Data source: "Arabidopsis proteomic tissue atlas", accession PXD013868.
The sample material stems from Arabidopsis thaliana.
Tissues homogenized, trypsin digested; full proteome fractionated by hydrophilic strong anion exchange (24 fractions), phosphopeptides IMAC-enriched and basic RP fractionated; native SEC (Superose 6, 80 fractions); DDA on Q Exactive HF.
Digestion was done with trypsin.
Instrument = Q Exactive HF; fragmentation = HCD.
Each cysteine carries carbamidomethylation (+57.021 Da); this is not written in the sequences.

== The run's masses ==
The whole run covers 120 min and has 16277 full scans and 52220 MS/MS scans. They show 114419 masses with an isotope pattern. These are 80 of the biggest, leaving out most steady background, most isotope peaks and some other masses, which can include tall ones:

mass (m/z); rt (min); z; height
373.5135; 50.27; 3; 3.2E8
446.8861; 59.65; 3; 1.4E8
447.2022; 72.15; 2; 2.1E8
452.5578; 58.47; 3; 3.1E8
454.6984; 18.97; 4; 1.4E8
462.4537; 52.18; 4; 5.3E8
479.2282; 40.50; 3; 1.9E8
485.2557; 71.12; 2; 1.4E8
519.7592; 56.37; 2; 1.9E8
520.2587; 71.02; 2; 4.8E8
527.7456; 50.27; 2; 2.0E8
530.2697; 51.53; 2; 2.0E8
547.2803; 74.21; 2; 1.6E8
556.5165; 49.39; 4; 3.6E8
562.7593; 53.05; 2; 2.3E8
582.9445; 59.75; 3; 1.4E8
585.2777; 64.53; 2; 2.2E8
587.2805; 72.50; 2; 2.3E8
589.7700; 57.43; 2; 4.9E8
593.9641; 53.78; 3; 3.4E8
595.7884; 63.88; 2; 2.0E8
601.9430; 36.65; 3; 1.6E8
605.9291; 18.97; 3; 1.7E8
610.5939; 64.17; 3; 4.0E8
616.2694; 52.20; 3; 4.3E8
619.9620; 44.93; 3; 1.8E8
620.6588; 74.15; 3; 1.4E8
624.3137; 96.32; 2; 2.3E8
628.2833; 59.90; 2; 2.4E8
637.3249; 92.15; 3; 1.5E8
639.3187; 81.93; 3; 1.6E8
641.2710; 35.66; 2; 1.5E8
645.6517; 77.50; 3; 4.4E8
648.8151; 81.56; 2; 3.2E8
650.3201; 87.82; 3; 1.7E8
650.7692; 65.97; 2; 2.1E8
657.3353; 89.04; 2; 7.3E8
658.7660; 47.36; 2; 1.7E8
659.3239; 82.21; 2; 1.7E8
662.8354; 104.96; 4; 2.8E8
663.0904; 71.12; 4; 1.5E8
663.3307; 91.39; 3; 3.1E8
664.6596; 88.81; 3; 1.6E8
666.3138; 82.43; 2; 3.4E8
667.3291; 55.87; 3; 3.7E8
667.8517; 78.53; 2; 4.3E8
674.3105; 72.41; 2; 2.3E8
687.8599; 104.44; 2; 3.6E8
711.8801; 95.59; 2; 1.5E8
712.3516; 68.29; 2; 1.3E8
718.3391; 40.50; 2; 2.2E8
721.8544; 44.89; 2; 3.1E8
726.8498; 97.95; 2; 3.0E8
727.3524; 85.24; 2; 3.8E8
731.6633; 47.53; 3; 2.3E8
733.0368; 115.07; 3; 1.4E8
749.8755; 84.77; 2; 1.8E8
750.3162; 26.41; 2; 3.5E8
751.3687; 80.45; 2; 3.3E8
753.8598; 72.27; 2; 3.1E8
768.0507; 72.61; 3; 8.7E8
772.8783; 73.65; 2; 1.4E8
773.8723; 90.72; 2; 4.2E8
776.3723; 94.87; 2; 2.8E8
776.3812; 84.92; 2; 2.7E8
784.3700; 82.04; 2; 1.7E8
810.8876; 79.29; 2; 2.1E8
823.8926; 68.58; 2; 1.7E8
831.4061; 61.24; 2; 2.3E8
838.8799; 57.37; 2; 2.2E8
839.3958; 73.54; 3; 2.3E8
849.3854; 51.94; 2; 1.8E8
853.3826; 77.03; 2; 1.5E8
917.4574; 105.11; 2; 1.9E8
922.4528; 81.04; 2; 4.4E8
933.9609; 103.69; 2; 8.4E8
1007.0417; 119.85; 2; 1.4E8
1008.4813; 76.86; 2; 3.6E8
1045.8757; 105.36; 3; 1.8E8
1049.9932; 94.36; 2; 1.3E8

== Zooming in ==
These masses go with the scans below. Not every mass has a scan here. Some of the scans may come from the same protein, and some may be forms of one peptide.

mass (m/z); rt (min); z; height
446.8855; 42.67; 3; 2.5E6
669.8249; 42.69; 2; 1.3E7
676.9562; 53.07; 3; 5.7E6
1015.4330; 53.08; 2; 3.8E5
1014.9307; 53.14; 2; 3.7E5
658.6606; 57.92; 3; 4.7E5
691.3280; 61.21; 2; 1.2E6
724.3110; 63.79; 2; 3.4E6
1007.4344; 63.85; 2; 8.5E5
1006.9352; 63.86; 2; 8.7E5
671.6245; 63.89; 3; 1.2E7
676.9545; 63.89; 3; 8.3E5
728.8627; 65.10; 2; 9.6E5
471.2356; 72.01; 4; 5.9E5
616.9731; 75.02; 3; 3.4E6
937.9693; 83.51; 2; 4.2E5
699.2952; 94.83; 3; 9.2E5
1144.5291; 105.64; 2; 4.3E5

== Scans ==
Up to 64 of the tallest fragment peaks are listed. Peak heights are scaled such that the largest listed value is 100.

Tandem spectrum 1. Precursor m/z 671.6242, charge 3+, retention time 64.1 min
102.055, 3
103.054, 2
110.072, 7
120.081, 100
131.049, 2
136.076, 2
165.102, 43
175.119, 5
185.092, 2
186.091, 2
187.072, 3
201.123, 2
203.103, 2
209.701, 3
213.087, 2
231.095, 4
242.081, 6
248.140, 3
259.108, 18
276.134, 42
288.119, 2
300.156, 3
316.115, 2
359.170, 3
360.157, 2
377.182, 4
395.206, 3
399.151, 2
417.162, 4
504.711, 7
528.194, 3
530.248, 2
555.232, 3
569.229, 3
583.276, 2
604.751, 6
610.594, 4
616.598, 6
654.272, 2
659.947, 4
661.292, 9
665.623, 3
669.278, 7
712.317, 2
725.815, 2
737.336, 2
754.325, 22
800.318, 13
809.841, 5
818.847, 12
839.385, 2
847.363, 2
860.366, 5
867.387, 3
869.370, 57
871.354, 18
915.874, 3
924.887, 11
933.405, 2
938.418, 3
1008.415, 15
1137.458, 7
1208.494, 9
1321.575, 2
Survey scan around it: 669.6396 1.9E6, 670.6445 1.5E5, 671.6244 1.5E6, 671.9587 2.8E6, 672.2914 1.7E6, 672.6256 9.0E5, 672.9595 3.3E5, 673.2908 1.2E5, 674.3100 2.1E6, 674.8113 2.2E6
Matches: {"FQTEGELAEHAMNCGYR": 0.99}
Source protein: TRAF-type domain-containing protein (AXX17_At3g11910, A0A384L4W9)
Peaks accounted for: 102.055: imm E | 110.072: imm H | 120.081: imm F | 136.076: imm Y | 175.119: y1 | 187.072: int(EG) | 248.140: a2 | 259.108: b2-NH3 | 276.134: b2 | 288.119: int(TEG) | 300.156: int(GEL) | 316.115: int(EGE) | 359.170: b3-H2O | 360.157: b3-NH3 | 377.182: b3 | 395.206: y3 | 417.162: int(TEGE) | 504.711: y8(2+) | 555.232: y4 | 569.229: y9(2+) | 604.751: y10(2+) | 661.292: y11(2+) | 665.623: prec-H2O(3+) | 669.278: y5 | 725.815: y12(2+) | 754.325: y13(2+) | 800.318: y6 | 809.841: b14(2+) | 818.847: y14(2+) | 860.366: y15-H2O(2+) | 869.370: y15(2+) | 871.354: y7 | 924.887: y16-NH3(2+) | 933.405: y16(2+) | 1008.415: y8 | 1137.458: y9 | 1208.494: y10 | 1321.575: y11

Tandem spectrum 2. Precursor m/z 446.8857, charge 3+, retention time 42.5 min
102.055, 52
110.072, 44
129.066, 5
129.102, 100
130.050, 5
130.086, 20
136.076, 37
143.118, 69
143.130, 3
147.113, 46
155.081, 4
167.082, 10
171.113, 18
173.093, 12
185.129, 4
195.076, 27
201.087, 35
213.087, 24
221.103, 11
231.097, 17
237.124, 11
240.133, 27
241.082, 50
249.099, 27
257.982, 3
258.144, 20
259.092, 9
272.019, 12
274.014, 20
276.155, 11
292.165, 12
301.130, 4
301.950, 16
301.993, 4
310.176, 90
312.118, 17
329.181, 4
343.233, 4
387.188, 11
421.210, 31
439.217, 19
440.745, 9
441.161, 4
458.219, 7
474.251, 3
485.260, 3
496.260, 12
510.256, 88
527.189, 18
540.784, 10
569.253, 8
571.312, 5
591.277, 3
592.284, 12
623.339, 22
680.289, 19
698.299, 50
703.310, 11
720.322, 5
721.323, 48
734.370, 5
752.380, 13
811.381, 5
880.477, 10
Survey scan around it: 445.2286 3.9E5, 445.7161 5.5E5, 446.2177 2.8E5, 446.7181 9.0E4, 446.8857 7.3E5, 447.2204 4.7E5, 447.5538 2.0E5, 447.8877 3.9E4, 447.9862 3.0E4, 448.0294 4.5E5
Matches: {"EEAEKEIAEYK": 0.99}
Source protein: V-type proton ATPase subunit G1 (VHA-G1, O82628)
Peaks accounted for: 102.055: a1 | 129.102: y1-H2O | 130.086: y1-NH3 | 136.076: imm Y | 147.113: y1 | 173.093: int(EA-CO) | 185.129: int(IA) | 201.087: int(EA) | 231.097: a2 | 240.133: int(EK-H2O) | 241.082: b2-H2O | 258.144: int(EK) | 259.092: b2 | 292.165: y2-H2O | 310.176: y2 | 312.118: b3-H2O | 329.181: int(AEK) | 387.188: int(EKE) | 421.210: y3-H2O | 439.217: y3 | 440.745: y7(2+) | 441.161: b4-H2O | 496.260: y8-H2O(2+) | 510.256: y4 | 540.784: y9(2+) | 569.253: b5-H2O | 623.339: y5 | 698.299: b6-H2O | 734.370: y6-H2O | 752.380: y6 | 811.381: b7-H2O | 880.477: y7

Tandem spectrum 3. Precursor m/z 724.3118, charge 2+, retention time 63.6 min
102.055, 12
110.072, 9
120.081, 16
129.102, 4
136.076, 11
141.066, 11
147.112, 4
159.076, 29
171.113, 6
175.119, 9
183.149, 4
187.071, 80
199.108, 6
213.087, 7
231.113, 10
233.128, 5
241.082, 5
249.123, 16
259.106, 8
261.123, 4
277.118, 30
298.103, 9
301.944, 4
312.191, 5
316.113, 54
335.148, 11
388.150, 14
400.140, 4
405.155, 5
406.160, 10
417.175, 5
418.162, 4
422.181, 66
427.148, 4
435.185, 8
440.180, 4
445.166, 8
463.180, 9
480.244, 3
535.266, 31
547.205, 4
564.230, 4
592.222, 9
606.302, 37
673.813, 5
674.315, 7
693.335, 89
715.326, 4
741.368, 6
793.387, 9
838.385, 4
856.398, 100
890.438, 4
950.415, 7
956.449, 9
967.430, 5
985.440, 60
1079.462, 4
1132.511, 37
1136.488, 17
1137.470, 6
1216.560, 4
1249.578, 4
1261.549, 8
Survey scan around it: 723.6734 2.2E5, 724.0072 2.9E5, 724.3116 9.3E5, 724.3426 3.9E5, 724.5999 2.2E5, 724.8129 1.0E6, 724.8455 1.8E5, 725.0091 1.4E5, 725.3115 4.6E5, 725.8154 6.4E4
Matches: {"GEEFEYSAISCR": 0.99}
Source protein: Polygalacturonase (At4g23500, A0A5S9XVT1)
Peaks accounted for: 102.055: imm E | 120.081: imm F | 136.076: imm Y | 159.076: a2 | 175.119: y1 | 187.071: b2 | 249.123: int(EF-CO) | 259.106: int(EF-H2O) | 277.118: int(EF) | 298.103: b3-H2O | 316.113: b3 | 335.148: y2 | 388.150: int(EEF-H2O) | 405.155: y3-NH3 | 406.160: int(EEF) | 422.181: y3 | 435.185: a4 | 440.180: int(FEY) | 463.180: b4 | 535.266: y4 | 564.230: a5 | 592.222: b5 | 606.302: y5 | 693.335: y6 | 838.385: y7-H2O | 856.398: y7 | 967.430: y8-H2O | 985.440: y8 | 1132.511: y9 | 1261.549: y10
Probably co-isolated: HNDKFVPDPYYGGAQGFEK (3+, m/z 723.67): 147.112: y1 | 480.244: y4 | 741.368: b6 | 793.387: y8 | 956.449: y9 | 1216.560: y11

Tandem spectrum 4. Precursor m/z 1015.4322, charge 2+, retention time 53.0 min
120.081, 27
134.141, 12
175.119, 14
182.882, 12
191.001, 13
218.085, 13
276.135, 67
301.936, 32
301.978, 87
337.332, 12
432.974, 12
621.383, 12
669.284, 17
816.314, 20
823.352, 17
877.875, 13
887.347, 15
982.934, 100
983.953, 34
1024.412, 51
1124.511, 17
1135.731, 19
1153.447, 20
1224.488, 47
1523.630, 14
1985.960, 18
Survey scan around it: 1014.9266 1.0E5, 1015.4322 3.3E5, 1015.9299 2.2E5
Matches: {"FQTEGELAEHAM(ox)NCGYR with an M+1 precursor": 0.99}
Source protein: TRAF-type domain-containing protein (AXX17_At3g11910, A0A384L4W9)
Peaks accounted for: 120.081: imm F | 175.119: y1 | 276.135: b2 | 669.284: y5 | 816.314: y6 | 823.352: y7-CH4SO | 887.347: y7 | 982.934: prec-CH4SO(2+) | 1024.412: y8 | 1124.511: b10-H2O | 1153.447: y9 | 1224.488: y10 | 1523.630: y13

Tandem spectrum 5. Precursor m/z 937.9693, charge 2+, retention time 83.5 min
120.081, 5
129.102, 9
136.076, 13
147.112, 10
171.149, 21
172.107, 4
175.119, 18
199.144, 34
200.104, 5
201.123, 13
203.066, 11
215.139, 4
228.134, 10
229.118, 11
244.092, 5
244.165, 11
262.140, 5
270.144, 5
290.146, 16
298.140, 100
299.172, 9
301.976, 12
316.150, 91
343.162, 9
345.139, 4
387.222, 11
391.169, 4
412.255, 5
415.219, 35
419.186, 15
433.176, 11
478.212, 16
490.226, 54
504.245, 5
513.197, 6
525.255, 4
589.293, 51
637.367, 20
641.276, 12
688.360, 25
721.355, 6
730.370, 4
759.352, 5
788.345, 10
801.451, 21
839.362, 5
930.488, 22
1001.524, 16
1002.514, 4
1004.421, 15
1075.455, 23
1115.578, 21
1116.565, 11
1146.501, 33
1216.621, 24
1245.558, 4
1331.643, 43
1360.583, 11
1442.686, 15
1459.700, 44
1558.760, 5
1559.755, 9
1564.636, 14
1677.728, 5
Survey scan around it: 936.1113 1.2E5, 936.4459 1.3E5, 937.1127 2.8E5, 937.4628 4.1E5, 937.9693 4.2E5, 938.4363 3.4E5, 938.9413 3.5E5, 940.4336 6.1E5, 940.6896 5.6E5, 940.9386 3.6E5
Matches: {"DSLVQDTNAELVVAEDR with an M+1 precursor": 0.99}
Source protein: Protein CHROMATIN REMODELING 4 (CHR4, F4KBP5)
Peaks accounted for: 171.149: int(VV-CO) | 175.119: y1 | 199.144: int(VV) | 201.123: int(SL) | 203.066: b2 | 228.134: int(VQ) | 244.092: int(QD) | 290.146: y2 | 298.140: b3-H2O | 316.150: b3 | 343.162: int(VQD) | 345.139: int(QDT) | 387.222: a4 | 415.219: b4 | 419.186: y3 | 490.226: y4 | 589.293: y5 | 641.276: b6-NH3 | 688.360: y6 | 721.355: y13-H2O(2+) | 759.352: b7 | 801.451: y7 | 930.488: y8 | 1001.524: y9 | 1115.578: y10 | 1216.621: y11 | 1331.643: y12 | 1442.686: y13-NH3 | 1459.700: y13 | 1558.760: y14 | 1559.755: y14 isotope

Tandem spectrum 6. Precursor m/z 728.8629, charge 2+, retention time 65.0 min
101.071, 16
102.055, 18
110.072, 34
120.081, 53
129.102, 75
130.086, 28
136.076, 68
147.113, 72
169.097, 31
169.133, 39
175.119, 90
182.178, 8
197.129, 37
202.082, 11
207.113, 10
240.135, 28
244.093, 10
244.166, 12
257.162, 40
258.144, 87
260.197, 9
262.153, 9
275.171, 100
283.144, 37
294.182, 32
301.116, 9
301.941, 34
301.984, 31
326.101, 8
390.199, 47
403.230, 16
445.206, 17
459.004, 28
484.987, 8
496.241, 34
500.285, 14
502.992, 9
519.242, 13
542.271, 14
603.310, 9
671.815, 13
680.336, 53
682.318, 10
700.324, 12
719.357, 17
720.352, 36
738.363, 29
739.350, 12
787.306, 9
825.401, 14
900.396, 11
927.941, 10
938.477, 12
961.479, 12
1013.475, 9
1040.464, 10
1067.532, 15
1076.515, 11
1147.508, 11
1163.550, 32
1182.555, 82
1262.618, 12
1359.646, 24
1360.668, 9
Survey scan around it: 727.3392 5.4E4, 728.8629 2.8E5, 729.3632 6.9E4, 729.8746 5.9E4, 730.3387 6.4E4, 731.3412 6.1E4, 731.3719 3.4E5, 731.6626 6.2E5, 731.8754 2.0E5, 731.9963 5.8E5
Matches: {"PPVSDLESIEDQK": 0.99}
Source protein: TRAF-type domain-containing protein (AXX17_At3g11910, A0A384L4W9)
Peaks accounted for: 101.071: imm Q | 102.055: imm E | 129.102: y1-H2O | 130.086: y1-NH3 | 147.113: y1 | 169.133: int(PV-CO) | 197.129: int(PV) | 244.093: int(DQ) | 257.162: y2-H2O | 258.144: y2-NH3 | 275.171: y2 | 294.182: b3 | 390.199: y3 | 496.241: b5 | 519.242: y4 | 671.815: y12-NH3(2+) | 680.336: y12(2+) | 719.357: y6 | 720.352: prec-NH3(2+) | 738.363: b7 | 825.401: b8 | 938.477: b9 | 961.479: y8 | 1067.532: b10 | 1076.515: y9 | 1163.550: y10 | 1182.555: b11 | 1262.618: y11 | 1359.646: y12

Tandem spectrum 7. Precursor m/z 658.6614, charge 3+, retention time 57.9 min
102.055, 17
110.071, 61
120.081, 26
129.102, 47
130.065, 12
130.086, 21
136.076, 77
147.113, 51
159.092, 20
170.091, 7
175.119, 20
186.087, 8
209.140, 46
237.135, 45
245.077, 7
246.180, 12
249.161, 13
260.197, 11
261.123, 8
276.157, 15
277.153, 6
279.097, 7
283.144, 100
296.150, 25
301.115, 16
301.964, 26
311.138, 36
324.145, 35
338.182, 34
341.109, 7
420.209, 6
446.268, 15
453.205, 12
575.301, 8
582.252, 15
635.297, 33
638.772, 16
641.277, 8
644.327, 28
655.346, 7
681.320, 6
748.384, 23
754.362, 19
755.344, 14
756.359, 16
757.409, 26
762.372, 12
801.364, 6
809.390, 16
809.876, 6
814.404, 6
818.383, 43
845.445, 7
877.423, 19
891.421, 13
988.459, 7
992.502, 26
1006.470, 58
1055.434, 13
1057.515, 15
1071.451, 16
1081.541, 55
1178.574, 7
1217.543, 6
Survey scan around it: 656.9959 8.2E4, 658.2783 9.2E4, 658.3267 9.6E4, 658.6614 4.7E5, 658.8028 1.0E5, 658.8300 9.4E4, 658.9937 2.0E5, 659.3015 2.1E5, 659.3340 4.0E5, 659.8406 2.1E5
Matches: {"KVSEAEIADNVNEEGELK": 0.90}
Source protein: TRAF-type domain-containing protein (AXX17_At3g11910, A0A384L4W9)
Peaks accounted for: 102.055: imm E | 129.102: y1-H2O | 130.086: y1-NH3 | 147.113: y1 | 260.197: y2 | 446.268: y4 | 575.301: y5 | 644.327: b6 | 756.359: b14-NH3(2+) | 757.409: b7 | 801.364: y7-NH3 | 818.383: y7 | 1057.515: b10 | 1217.543: y11
Probably co-isolated: YFEEISQDTGK (2+, m/z 658.81): 311.138: b2 | 420.209: y4 | 635.297: y6 | 748.384: y7 | 877.423: y8 | 1006.470: y9

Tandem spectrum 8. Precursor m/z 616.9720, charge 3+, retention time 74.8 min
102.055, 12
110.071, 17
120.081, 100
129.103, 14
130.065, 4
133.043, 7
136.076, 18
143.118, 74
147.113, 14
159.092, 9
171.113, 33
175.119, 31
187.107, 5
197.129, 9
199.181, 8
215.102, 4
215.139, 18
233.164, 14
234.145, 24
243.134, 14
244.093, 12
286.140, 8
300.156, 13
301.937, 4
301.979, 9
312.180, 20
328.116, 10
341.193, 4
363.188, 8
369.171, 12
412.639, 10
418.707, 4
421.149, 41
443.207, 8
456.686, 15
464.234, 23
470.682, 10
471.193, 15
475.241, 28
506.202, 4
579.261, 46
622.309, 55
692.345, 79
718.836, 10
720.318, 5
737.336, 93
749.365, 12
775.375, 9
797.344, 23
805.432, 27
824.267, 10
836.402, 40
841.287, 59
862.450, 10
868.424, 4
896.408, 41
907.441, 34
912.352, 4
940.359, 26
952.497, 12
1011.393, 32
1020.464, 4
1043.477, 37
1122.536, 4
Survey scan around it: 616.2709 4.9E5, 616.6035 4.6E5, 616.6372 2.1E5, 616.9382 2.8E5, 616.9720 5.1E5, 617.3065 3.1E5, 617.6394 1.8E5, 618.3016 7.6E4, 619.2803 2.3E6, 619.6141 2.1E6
Matches: {"GLEIEANEMIDEETKK": 0.90, "STLNHEDVFILDTESK with an M+1 precursor": 0.05}
Different peptides fit this precursor.
Source protein: TRAF-type domain-containing protein (AXX17_At3g11910, A0A384L4W9)
Fragments explained for the first candidate: 102.055: imm E | 129.103: y1-H2O | 143.118: a2 | 147.113: y1 | 171.113: b2 | 300.156: b3 | 718.836: y12(2+) | 749.365: y6 | 775.375: y13(2+) | 862.450: y7 | 1122.536: y9
Probably co-isolated: CENHNADVAVDFYHR (3+, m/z 616.27): 175.119: y1 | 312.180: y2 | 475.241: y3 | 622.309: y4 | 737.336: y5 | 836.402: y6 | 841.287: b7 | 907.441: y7 | 940.359: b8 | 1011.393: b9

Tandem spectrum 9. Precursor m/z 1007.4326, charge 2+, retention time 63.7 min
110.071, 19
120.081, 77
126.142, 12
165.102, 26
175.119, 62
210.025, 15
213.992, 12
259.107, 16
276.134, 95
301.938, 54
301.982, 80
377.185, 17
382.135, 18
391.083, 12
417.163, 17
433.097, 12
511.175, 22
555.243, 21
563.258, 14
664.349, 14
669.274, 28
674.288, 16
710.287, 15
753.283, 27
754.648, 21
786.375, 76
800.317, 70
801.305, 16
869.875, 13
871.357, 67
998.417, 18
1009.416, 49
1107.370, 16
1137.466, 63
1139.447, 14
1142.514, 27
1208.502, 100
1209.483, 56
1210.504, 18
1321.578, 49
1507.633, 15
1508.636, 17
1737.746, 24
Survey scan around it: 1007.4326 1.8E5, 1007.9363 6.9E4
Matches: {"FQTEGELAEHAMNCGYR with an M+1 precursor": 0.99}
Source protein: TRAF-type domain-containing protein (AXX17_At3g11910, A0A384L4W9)
Peaks accounted for: 110.071: imm H | 120.081: imm F | 175.119: y1 | 259.107: b2-NH3 | 276.134: b2 | 377.185: b3 | 417.163: int(TEGE) | 555.243: y4 | 669.274: y5 | 674.288: b6-H2O | 800.317: y6 | 871.357: y7 | 998.417: prec-NH3(2+) | 1137.466: y9 | 1142.514: b10 | 1208.502: y10 | 1321.578: y11 | 1507.633: y13 | 1508.636: y13 isotope | 1737.746: y15

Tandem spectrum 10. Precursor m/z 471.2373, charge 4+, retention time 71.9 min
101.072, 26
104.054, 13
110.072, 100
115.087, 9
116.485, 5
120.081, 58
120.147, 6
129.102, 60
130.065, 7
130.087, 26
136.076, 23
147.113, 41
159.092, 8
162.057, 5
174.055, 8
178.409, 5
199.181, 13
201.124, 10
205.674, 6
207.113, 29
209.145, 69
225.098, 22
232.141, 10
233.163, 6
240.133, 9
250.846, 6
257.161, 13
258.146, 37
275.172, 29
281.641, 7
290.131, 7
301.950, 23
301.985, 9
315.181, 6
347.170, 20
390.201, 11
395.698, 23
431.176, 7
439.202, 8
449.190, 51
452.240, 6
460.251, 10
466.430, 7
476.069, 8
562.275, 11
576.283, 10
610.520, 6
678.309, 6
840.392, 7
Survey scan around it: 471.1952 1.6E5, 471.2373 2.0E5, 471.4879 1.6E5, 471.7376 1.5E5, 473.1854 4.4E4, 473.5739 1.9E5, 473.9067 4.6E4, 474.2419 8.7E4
Matches: {"HSSHLIDLFHQYEQK": 0.99}
Source protein: Protein CHROMATIN REMODELING 4 (CHR4, F4KBP5)
Peaks accounted for: 101.072: imm Q | 110.072: imm H | 120.081: imm F | 129.102: y1-H2O | 130.087: y1-NH3 | 136.076: imm Y | 147.113: y1 | 225.098: b2 | 257.161: y2-H2O | 258.146: y2-NH3 | 275.172: y2 | 281.641: b5(2+) | 395.698: b7(2+) | 431.176: b4-H2O | 449.190: b4 | 452.240: b8(2+) | 562.275: b5 | 678.309: y5-NH3

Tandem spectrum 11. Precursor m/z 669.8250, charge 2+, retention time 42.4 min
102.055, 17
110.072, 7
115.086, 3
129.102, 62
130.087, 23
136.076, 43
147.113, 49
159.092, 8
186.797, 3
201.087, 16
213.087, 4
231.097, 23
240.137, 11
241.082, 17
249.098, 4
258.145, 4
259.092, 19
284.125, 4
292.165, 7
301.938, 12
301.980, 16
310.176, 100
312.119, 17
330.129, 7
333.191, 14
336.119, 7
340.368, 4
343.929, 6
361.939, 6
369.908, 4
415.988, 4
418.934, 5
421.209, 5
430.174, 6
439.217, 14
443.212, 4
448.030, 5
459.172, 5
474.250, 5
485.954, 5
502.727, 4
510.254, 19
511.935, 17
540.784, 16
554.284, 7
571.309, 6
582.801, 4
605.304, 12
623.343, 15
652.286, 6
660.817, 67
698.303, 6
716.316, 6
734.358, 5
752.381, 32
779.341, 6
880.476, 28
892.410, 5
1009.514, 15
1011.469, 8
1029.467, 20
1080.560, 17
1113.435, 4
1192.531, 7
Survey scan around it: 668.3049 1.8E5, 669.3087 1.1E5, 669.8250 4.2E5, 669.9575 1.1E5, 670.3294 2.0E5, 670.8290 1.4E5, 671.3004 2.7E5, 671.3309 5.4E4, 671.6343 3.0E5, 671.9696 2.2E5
The same neutral mass as scan 2, at another charge and at about the same time. Shared peaks include that scan's y1, y2, y3, y4, y5, y6, y7 and y9(2+).
Matches: {"EEAEKEIAEYK": 0.99}
Source protein: V-type proton ATPase subunit G1 (VHA-G1, O82628)
Peaks accounted for: 102.055: a1 | 129.102: y1-H2O | 130.087: y1-NH3 | 136.076: imm Y | 147.113: y1 | 201.087: int(EA) | 231.097: a2 | 241.082: b2-H2O | 258.145: int(EK) | 259.092: b2 | 292.165: y2-H2O | 310.176: y2 | 312.119: b3-H2O | 330.129: b3 | 421.209: y3-H2O | 439.217: y3 | 443.212: int(EIAE) | 459.172: b4 | 510.254: y4 | 540.784: y9(2+) | 605.304: y10(2+) | 623.343: y5 | 660.817: prec-H2O(2+) | 698.303: b6-H2O | 716.316: b6 | 752.381: y6 | 880.476: y7 | 1009.514: y8 | 1011.469: b9-H2O | 1029.467: b9 | 1080.560: y9 | 1192.531: b10

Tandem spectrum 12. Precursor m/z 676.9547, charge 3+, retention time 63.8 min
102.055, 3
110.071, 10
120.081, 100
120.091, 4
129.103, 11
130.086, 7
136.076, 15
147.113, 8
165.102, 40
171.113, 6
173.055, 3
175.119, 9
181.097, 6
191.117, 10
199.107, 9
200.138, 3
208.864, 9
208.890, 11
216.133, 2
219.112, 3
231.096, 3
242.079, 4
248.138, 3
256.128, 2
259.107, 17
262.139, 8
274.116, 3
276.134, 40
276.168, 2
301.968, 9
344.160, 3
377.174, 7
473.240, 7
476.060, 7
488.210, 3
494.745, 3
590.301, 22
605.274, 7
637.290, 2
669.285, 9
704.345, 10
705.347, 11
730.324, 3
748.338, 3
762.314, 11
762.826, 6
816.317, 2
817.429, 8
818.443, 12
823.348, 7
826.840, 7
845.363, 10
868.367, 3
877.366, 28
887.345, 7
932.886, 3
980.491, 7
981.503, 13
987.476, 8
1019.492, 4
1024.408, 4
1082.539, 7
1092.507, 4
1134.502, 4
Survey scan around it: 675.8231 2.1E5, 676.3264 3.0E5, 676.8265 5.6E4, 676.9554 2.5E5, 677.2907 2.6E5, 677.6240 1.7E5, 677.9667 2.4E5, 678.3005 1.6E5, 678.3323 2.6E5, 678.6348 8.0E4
Against scan 1, this peptide measures about 15.99 Da heavier. Recurring here: that scan's b2, y1 and y5. Moved by the same mass, divided by the ion's charge: scan 1's y6 to 816.317, y7 to 887.345, y8 to 1024.408, y13(2+) to 762.314, y14(2+) to 826.840.
Matches: {"FQTEGELAEHAM(ox)NCGYR": 0.99}
Source protein: TRAF-type domain-containing protein (AXX17_At3g11910, A0A384L4W9)
Peaks accounted for: 102.055: imm E | 110.071: imm H | 120.081: imm F | 136.076: imm Y | 175.119: y1 | 231.096: int(TE) | 248.138: a2 | 259.107: b2-NH3 | 276.134: b2 | 488.210: b4-H2O | 669.285: y5 | 730.324: y13-CH4SO(2+) | 762.314: y13(2+) | 816.317: y6 | 823.348: y7-CH4SO | 826.840: y14(2+) | 845.363: y15-CH4SO(2+) | 868.367: y15-H2O(2+) | 877.366: y15(2+) | 887.345: y7 | 932.886: y16-NH3(2+) | 1024.408: y8

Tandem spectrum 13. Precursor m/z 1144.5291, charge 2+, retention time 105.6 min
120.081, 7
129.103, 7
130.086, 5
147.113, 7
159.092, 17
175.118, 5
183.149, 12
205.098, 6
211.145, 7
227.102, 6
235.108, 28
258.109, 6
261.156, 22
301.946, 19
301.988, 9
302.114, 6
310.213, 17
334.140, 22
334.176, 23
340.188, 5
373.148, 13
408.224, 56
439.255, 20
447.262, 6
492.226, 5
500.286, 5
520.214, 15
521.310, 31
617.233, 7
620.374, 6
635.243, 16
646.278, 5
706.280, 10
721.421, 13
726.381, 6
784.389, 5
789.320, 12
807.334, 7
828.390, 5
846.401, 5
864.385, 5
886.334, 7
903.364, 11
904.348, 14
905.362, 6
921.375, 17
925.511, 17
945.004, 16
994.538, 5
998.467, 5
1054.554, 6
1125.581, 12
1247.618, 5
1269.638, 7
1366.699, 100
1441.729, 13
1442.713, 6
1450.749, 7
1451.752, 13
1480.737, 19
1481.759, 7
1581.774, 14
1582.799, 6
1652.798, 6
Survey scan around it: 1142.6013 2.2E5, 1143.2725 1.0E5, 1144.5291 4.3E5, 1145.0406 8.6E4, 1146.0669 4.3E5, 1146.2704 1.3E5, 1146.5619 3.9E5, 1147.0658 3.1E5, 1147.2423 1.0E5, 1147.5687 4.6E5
Matches: {"FGEWDATNPGSAEGFTVIFNK with an M+1 precursor": 0.90}
Source protein: RIN4 pathogenic type III effector avirulence factor Avr cleavage site domain-containing protein (AXX17_At3g42570, A0A178V854)
Peaks accounted for: 120.081: imm F | 129.103: y1-H2O | 130.086: y1-NH3 | 147.113: y1 | 159.092: imm W | 205.098: b2 | 258.109: int(AEG) | 261.156: y2 | 302.114: int(WD) | 334.140: b3 | 373.148: int(GEW) | 408.224: y3 | 492.226: a4 | 520.214: b4 | 521.310: y4 | 617.233: b5-H2O | 620.374: y5 | 635.243: b5 | 706.280: b6 | 721.421: y6 | 789.320: b7-H2O | 807.334: b7 | 903.364: b8-H2O | 904.348: b8-NH3 | 921.375: b8 | 925.511: y8 | 1054.554: y9 | 1125.581: y10 | 1269.638: y12 | 1366.699: y13 | 1480.737: y14 | 1581.774: y15 | 1652.798: y16

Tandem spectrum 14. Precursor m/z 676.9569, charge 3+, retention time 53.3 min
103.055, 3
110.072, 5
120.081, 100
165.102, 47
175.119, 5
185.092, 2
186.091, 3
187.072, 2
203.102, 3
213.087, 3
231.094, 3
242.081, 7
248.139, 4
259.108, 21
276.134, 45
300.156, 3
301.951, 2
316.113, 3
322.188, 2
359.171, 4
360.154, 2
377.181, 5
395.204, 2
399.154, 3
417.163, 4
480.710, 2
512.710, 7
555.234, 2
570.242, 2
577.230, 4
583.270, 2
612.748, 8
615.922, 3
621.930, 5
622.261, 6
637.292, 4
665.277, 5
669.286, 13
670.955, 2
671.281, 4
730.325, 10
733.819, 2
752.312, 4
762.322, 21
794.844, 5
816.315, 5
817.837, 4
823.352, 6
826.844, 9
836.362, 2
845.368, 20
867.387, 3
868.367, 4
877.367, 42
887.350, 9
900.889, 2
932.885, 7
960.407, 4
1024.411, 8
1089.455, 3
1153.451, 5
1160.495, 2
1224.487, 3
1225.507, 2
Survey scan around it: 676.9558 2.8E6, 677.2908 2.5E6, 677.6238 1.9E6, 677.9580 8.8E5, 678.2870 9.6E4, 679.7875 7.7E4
The same precursor as scan 12, but 10 min earlier. Shared peaks include that scan's b2, y1, y6, y7, y8, y13(2+), y14(2+) and y15(2+).
Matches: {"FQTEGELAEHAM(ox)NCGYR": 0.99}
Source protein: TRAF-type domain-containing protein (AXX17_At3g11910, A0A384L4W9)
Peaks accounted for: 110.072: imm H | 120.081: imm F | 175.119: y1 | 187.072: int(EG) | 248.139: a2 | 259.108: b2-NH3 | 276.134: b2 | 300.156: int(GEL) | 316.113: int(EGE) | 359.171: b3-H2O | 360.154: b3-NH3 | 377.181: b3 | 395.204: y3 | 417.163: int(TEGE) | 480.710: y8-CH4SO(2+) | 512.710: y8(2+) | 555.234: y4 | 577.230: y9(2+) | 612.748: y10(2+) | 670.955: prec-H2O(3+) | 671.281: prec-NH3(3+) | 730.325: y13-CH4SO(2+) | 752.312: y6-CH4SO | 762.322: y13(2+) | 794.844: y14-CH4SO(2+) | 816.315: y6 | 817.837: b14(2+) | 823.352: y7-CH4SO | 826.844: y14(2+) | 845.368: y15-CH4SO(2+) | 868.367: y15-H2O(2+) | 877.367: y15(2+) | 887.350: y7 | 932.885: y16-NH3(2+) | 960.407: y8-CH4SO | 1024.411: y8 | 1089.455: y9-CH4SO | 1153.451: y9 | 1160.495: y10-CH4SO | 1224.487: y10

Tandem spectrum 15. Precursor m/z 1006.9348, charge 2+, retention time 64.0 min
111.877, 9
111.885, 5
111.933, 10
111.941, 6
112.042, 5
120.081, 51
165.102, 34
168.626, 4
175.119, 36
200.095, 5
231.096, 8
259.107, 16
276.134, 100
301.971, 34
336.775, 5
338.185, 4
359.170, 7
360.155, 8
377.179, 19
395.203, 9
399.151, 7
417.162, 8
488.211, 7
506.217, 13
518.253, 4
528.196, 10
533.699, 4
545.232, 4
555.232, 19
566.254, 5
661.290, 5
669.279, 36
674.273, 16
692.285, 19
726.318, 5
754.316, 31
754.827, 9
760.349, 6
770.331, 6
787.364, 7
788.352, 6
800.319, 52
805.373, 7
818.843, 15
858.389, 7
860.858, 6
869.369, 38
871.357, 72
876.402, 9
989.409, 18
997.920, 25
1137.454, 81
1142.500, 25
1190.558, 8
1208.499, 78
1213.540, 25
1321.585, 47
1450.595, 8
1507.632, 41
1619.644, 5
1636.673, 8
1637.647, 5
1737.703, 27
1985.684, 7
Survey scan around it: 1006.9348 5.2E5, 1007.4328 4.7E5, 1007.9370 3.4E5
The same neutral mass as scan 1, in a different charge state and at about the same time. The peaks in common include that scan's y7, y9, y10, y11, y11(2+), y13(2+), y14(2+) and y15(2+).
Matches: {"FQTEGELAEHAMNCGYR": 0.99}
Source protein: TRAF-type domain-containing protein (AXX17_At3g11910, A0A384L4W9)
Peaks accounted for: 120.081: imm F | 175.119: y1 | 231.096: int(TE) | 259.107: b2-NH3 | 276.134: b2 | 338.185: y2 | 359.170: b3-H2O | 360.155: b3-NH3 | 377.179: b3 | 395.203: y3 | 417.162: int(TEGE) | 488.211: b4-H2O | 506.217: b4 | 545.232: b5-H2O | 555.232: y4 | 661.290: y11(2+) | 669.279: y5 | 674.273: b6-H2O | 692.285: b6 | 754.316: y13(2+) | 787.364: b7-H2O | 788.352: b7-NH3 | 800.319: y6 | 805.373: b7 | 818.843: y14(2+) | 858.389: b8-H2O | 860.858: y15-NH3(2+) | 869.369: y15(2+) | 871.357: y7 | 876.402: b8 | 997.920: prec-H2O(2+) | 1137.454: y9 | 1142.500: b10 | 1208.499: y10 | 1213.540: b11 | 1321.585: y11 | 1450.595: y12 | 1507.632: y13 | 1619.644: y14-NH3 | 1636.673: y14 | 1737.703: y15

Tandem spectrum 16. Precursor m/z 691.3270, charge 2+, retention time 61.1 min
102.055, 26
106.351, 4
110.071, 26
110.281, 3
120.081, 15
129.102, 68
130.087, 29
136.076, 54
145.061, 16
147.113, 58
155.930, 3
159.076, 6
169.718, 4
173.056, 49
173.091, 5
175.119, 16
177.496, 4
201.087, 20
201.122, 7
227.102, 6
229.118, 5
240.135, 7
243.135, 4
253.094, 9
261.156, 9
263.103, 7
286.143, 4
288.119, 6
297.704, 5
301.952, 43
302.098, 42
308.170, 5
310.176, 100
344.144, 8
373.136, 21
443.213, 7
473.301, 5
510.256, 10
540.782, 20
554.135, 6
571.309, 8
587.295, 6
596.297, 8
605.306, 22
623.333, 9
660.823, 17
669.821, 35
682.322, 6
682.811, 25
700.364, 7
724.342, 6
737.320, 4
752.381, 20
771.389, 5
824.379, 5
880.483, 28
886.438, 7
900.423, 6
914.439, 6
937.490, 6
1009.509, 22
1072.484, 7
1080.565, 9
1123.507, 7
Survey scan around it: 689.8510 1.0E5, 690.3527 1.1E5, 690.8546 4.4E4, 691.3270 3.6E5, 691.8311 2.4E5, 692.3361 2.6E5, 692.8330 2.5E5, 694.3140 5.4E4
Relative to scan 11, this peptide measures about 43.00 Da heavier. The peaks in common include that scan's y4, y5, y6, y7, y8, y9, y9(2+) and y10(2+). Shifted by that mass: that scan's b2 to 302.098, b3 to 373.136, b9 to 1072.484.
Matches: {"(carb)-EEAEKEIAEYK": 0.90}
Source protein: V-type proton ATPase subunit G1 (VHA-G1, O82628)
Peaks accounted for: 102.055: imm E | 129.102: y1-H2O | 130.087: y1-NH3 | 136.076: imm Y | 145.061: a1 | 147.113: y1 | 173.056: b1 | 173.091: int(EA-CO) | 201.087: int(EA) | 243.135: int(EI) | 302.098: b2 | 310.176: y2 | 373.136: b3 | 443.213: int(EIAE) | 510.256: y4 | 540.782: y9(2+) | 596.297: y10-H2O(2+) | 605.306: y10(2+) | 623.333: y5 | 682.322: prec-H2O(2+) | 682.811: prec-NH3(2+) | 752.381: y6 | 880.483: y7 | 1009.509: y8 | 1072.484: b9 | 1080.565: y9

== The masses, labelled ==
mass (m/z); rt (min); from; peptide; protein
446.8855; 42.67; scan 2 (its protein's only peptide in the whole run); EEAEKEIAEYK; VHA-G1 (rests on one peptide)
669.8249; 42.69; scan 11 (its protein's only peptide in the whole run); EEAEKEIAEYK; VHA-G1 (rests on one peptide)
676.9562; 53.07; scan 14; FQTEGELAEHAM(ox)NCGYR; TRAF-type domain-containing protein (A0A384L4W9)
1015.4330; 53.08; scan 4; FQTEGELAEHAM(ox)NCGYR with an M+1 precursor; TRAF-type domain-containing protein (A0A384L4W9)
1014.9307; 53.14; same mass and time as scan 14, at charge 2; FQTEGELAEHAM(ox)NCGYR; TRAF-type domain-containing protein (A0A384L4W9)
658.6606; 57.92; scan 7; KVSEAEIADNVNEEGELK; TRAF-type domain-containing protein (A0A384L4W9)
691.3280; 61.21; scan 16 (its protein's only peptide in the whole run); (carb)-EEAEKEIAEYK; VHA-G1 (rests on one peptide)
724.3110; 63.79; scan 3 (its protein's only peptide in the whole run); GEEFEYSAISCR; Polygalacturonase (A0A5S9XVT1) (rests on one peptide)
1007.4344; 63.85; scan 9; FQTEGELAEHAMNCGYR with an M+1 precursor; TRAF-type domain-containing protein (A0A384L4W9)
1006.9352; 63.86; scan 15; FQTEGELAEHAMNCGYR; TRAF-type domain-containing protein (A0A384L4W9)
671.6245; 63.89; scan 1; FQTEGELAEHAMNCGYR; TRAF-type domain-containing protein (A0A384L4W9)
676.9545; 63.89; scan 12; FQTEGELAEHAM(ox)NCGYR; TRAF-type domain-containing protein (A0A384L4W9)
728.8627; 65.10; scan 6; PPVSDLESIEDQK; TRAF-type domain-containing protein (A0A384L4W9)
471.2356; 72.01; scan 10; HSSHLIDLFHQYEQK; CHR4
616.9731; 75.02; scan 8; GLEIEANEMIDEETKK; TRAF-type domain-containing protein (A0A384L4W9)
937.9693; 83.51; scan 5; DSLVQDTNAELVVAEDR with an M+1 precursor; CHR4
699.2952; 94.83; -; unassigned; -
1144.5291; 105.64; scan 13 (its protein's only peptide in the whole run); FGEWDATNPGSAEGFTVIFNK with an M+1 precursor; RIN4 pathogenic type III effector avirulence factor Avr cleavage site domain-containing protein (A0A178V854) (rests on one peptide)

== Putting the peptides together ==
- Scans 1, 4, 6, 7, 8, 9, 12, 14 and 15: 4 peptides of TRAF-type domain-containing protein (AXX17_At3g11910, A0A384L4W9). These scans cover residues 3-15, 175-191, 402-419 and 478-493 of its 572 residues.
- Scans 5 and 10: 2 peptides of Protein CHROMATIN REMODELING 4 (CHR4, F4KBP5). These scans cover residues 428-444 and 643-657 of its 2223 residues.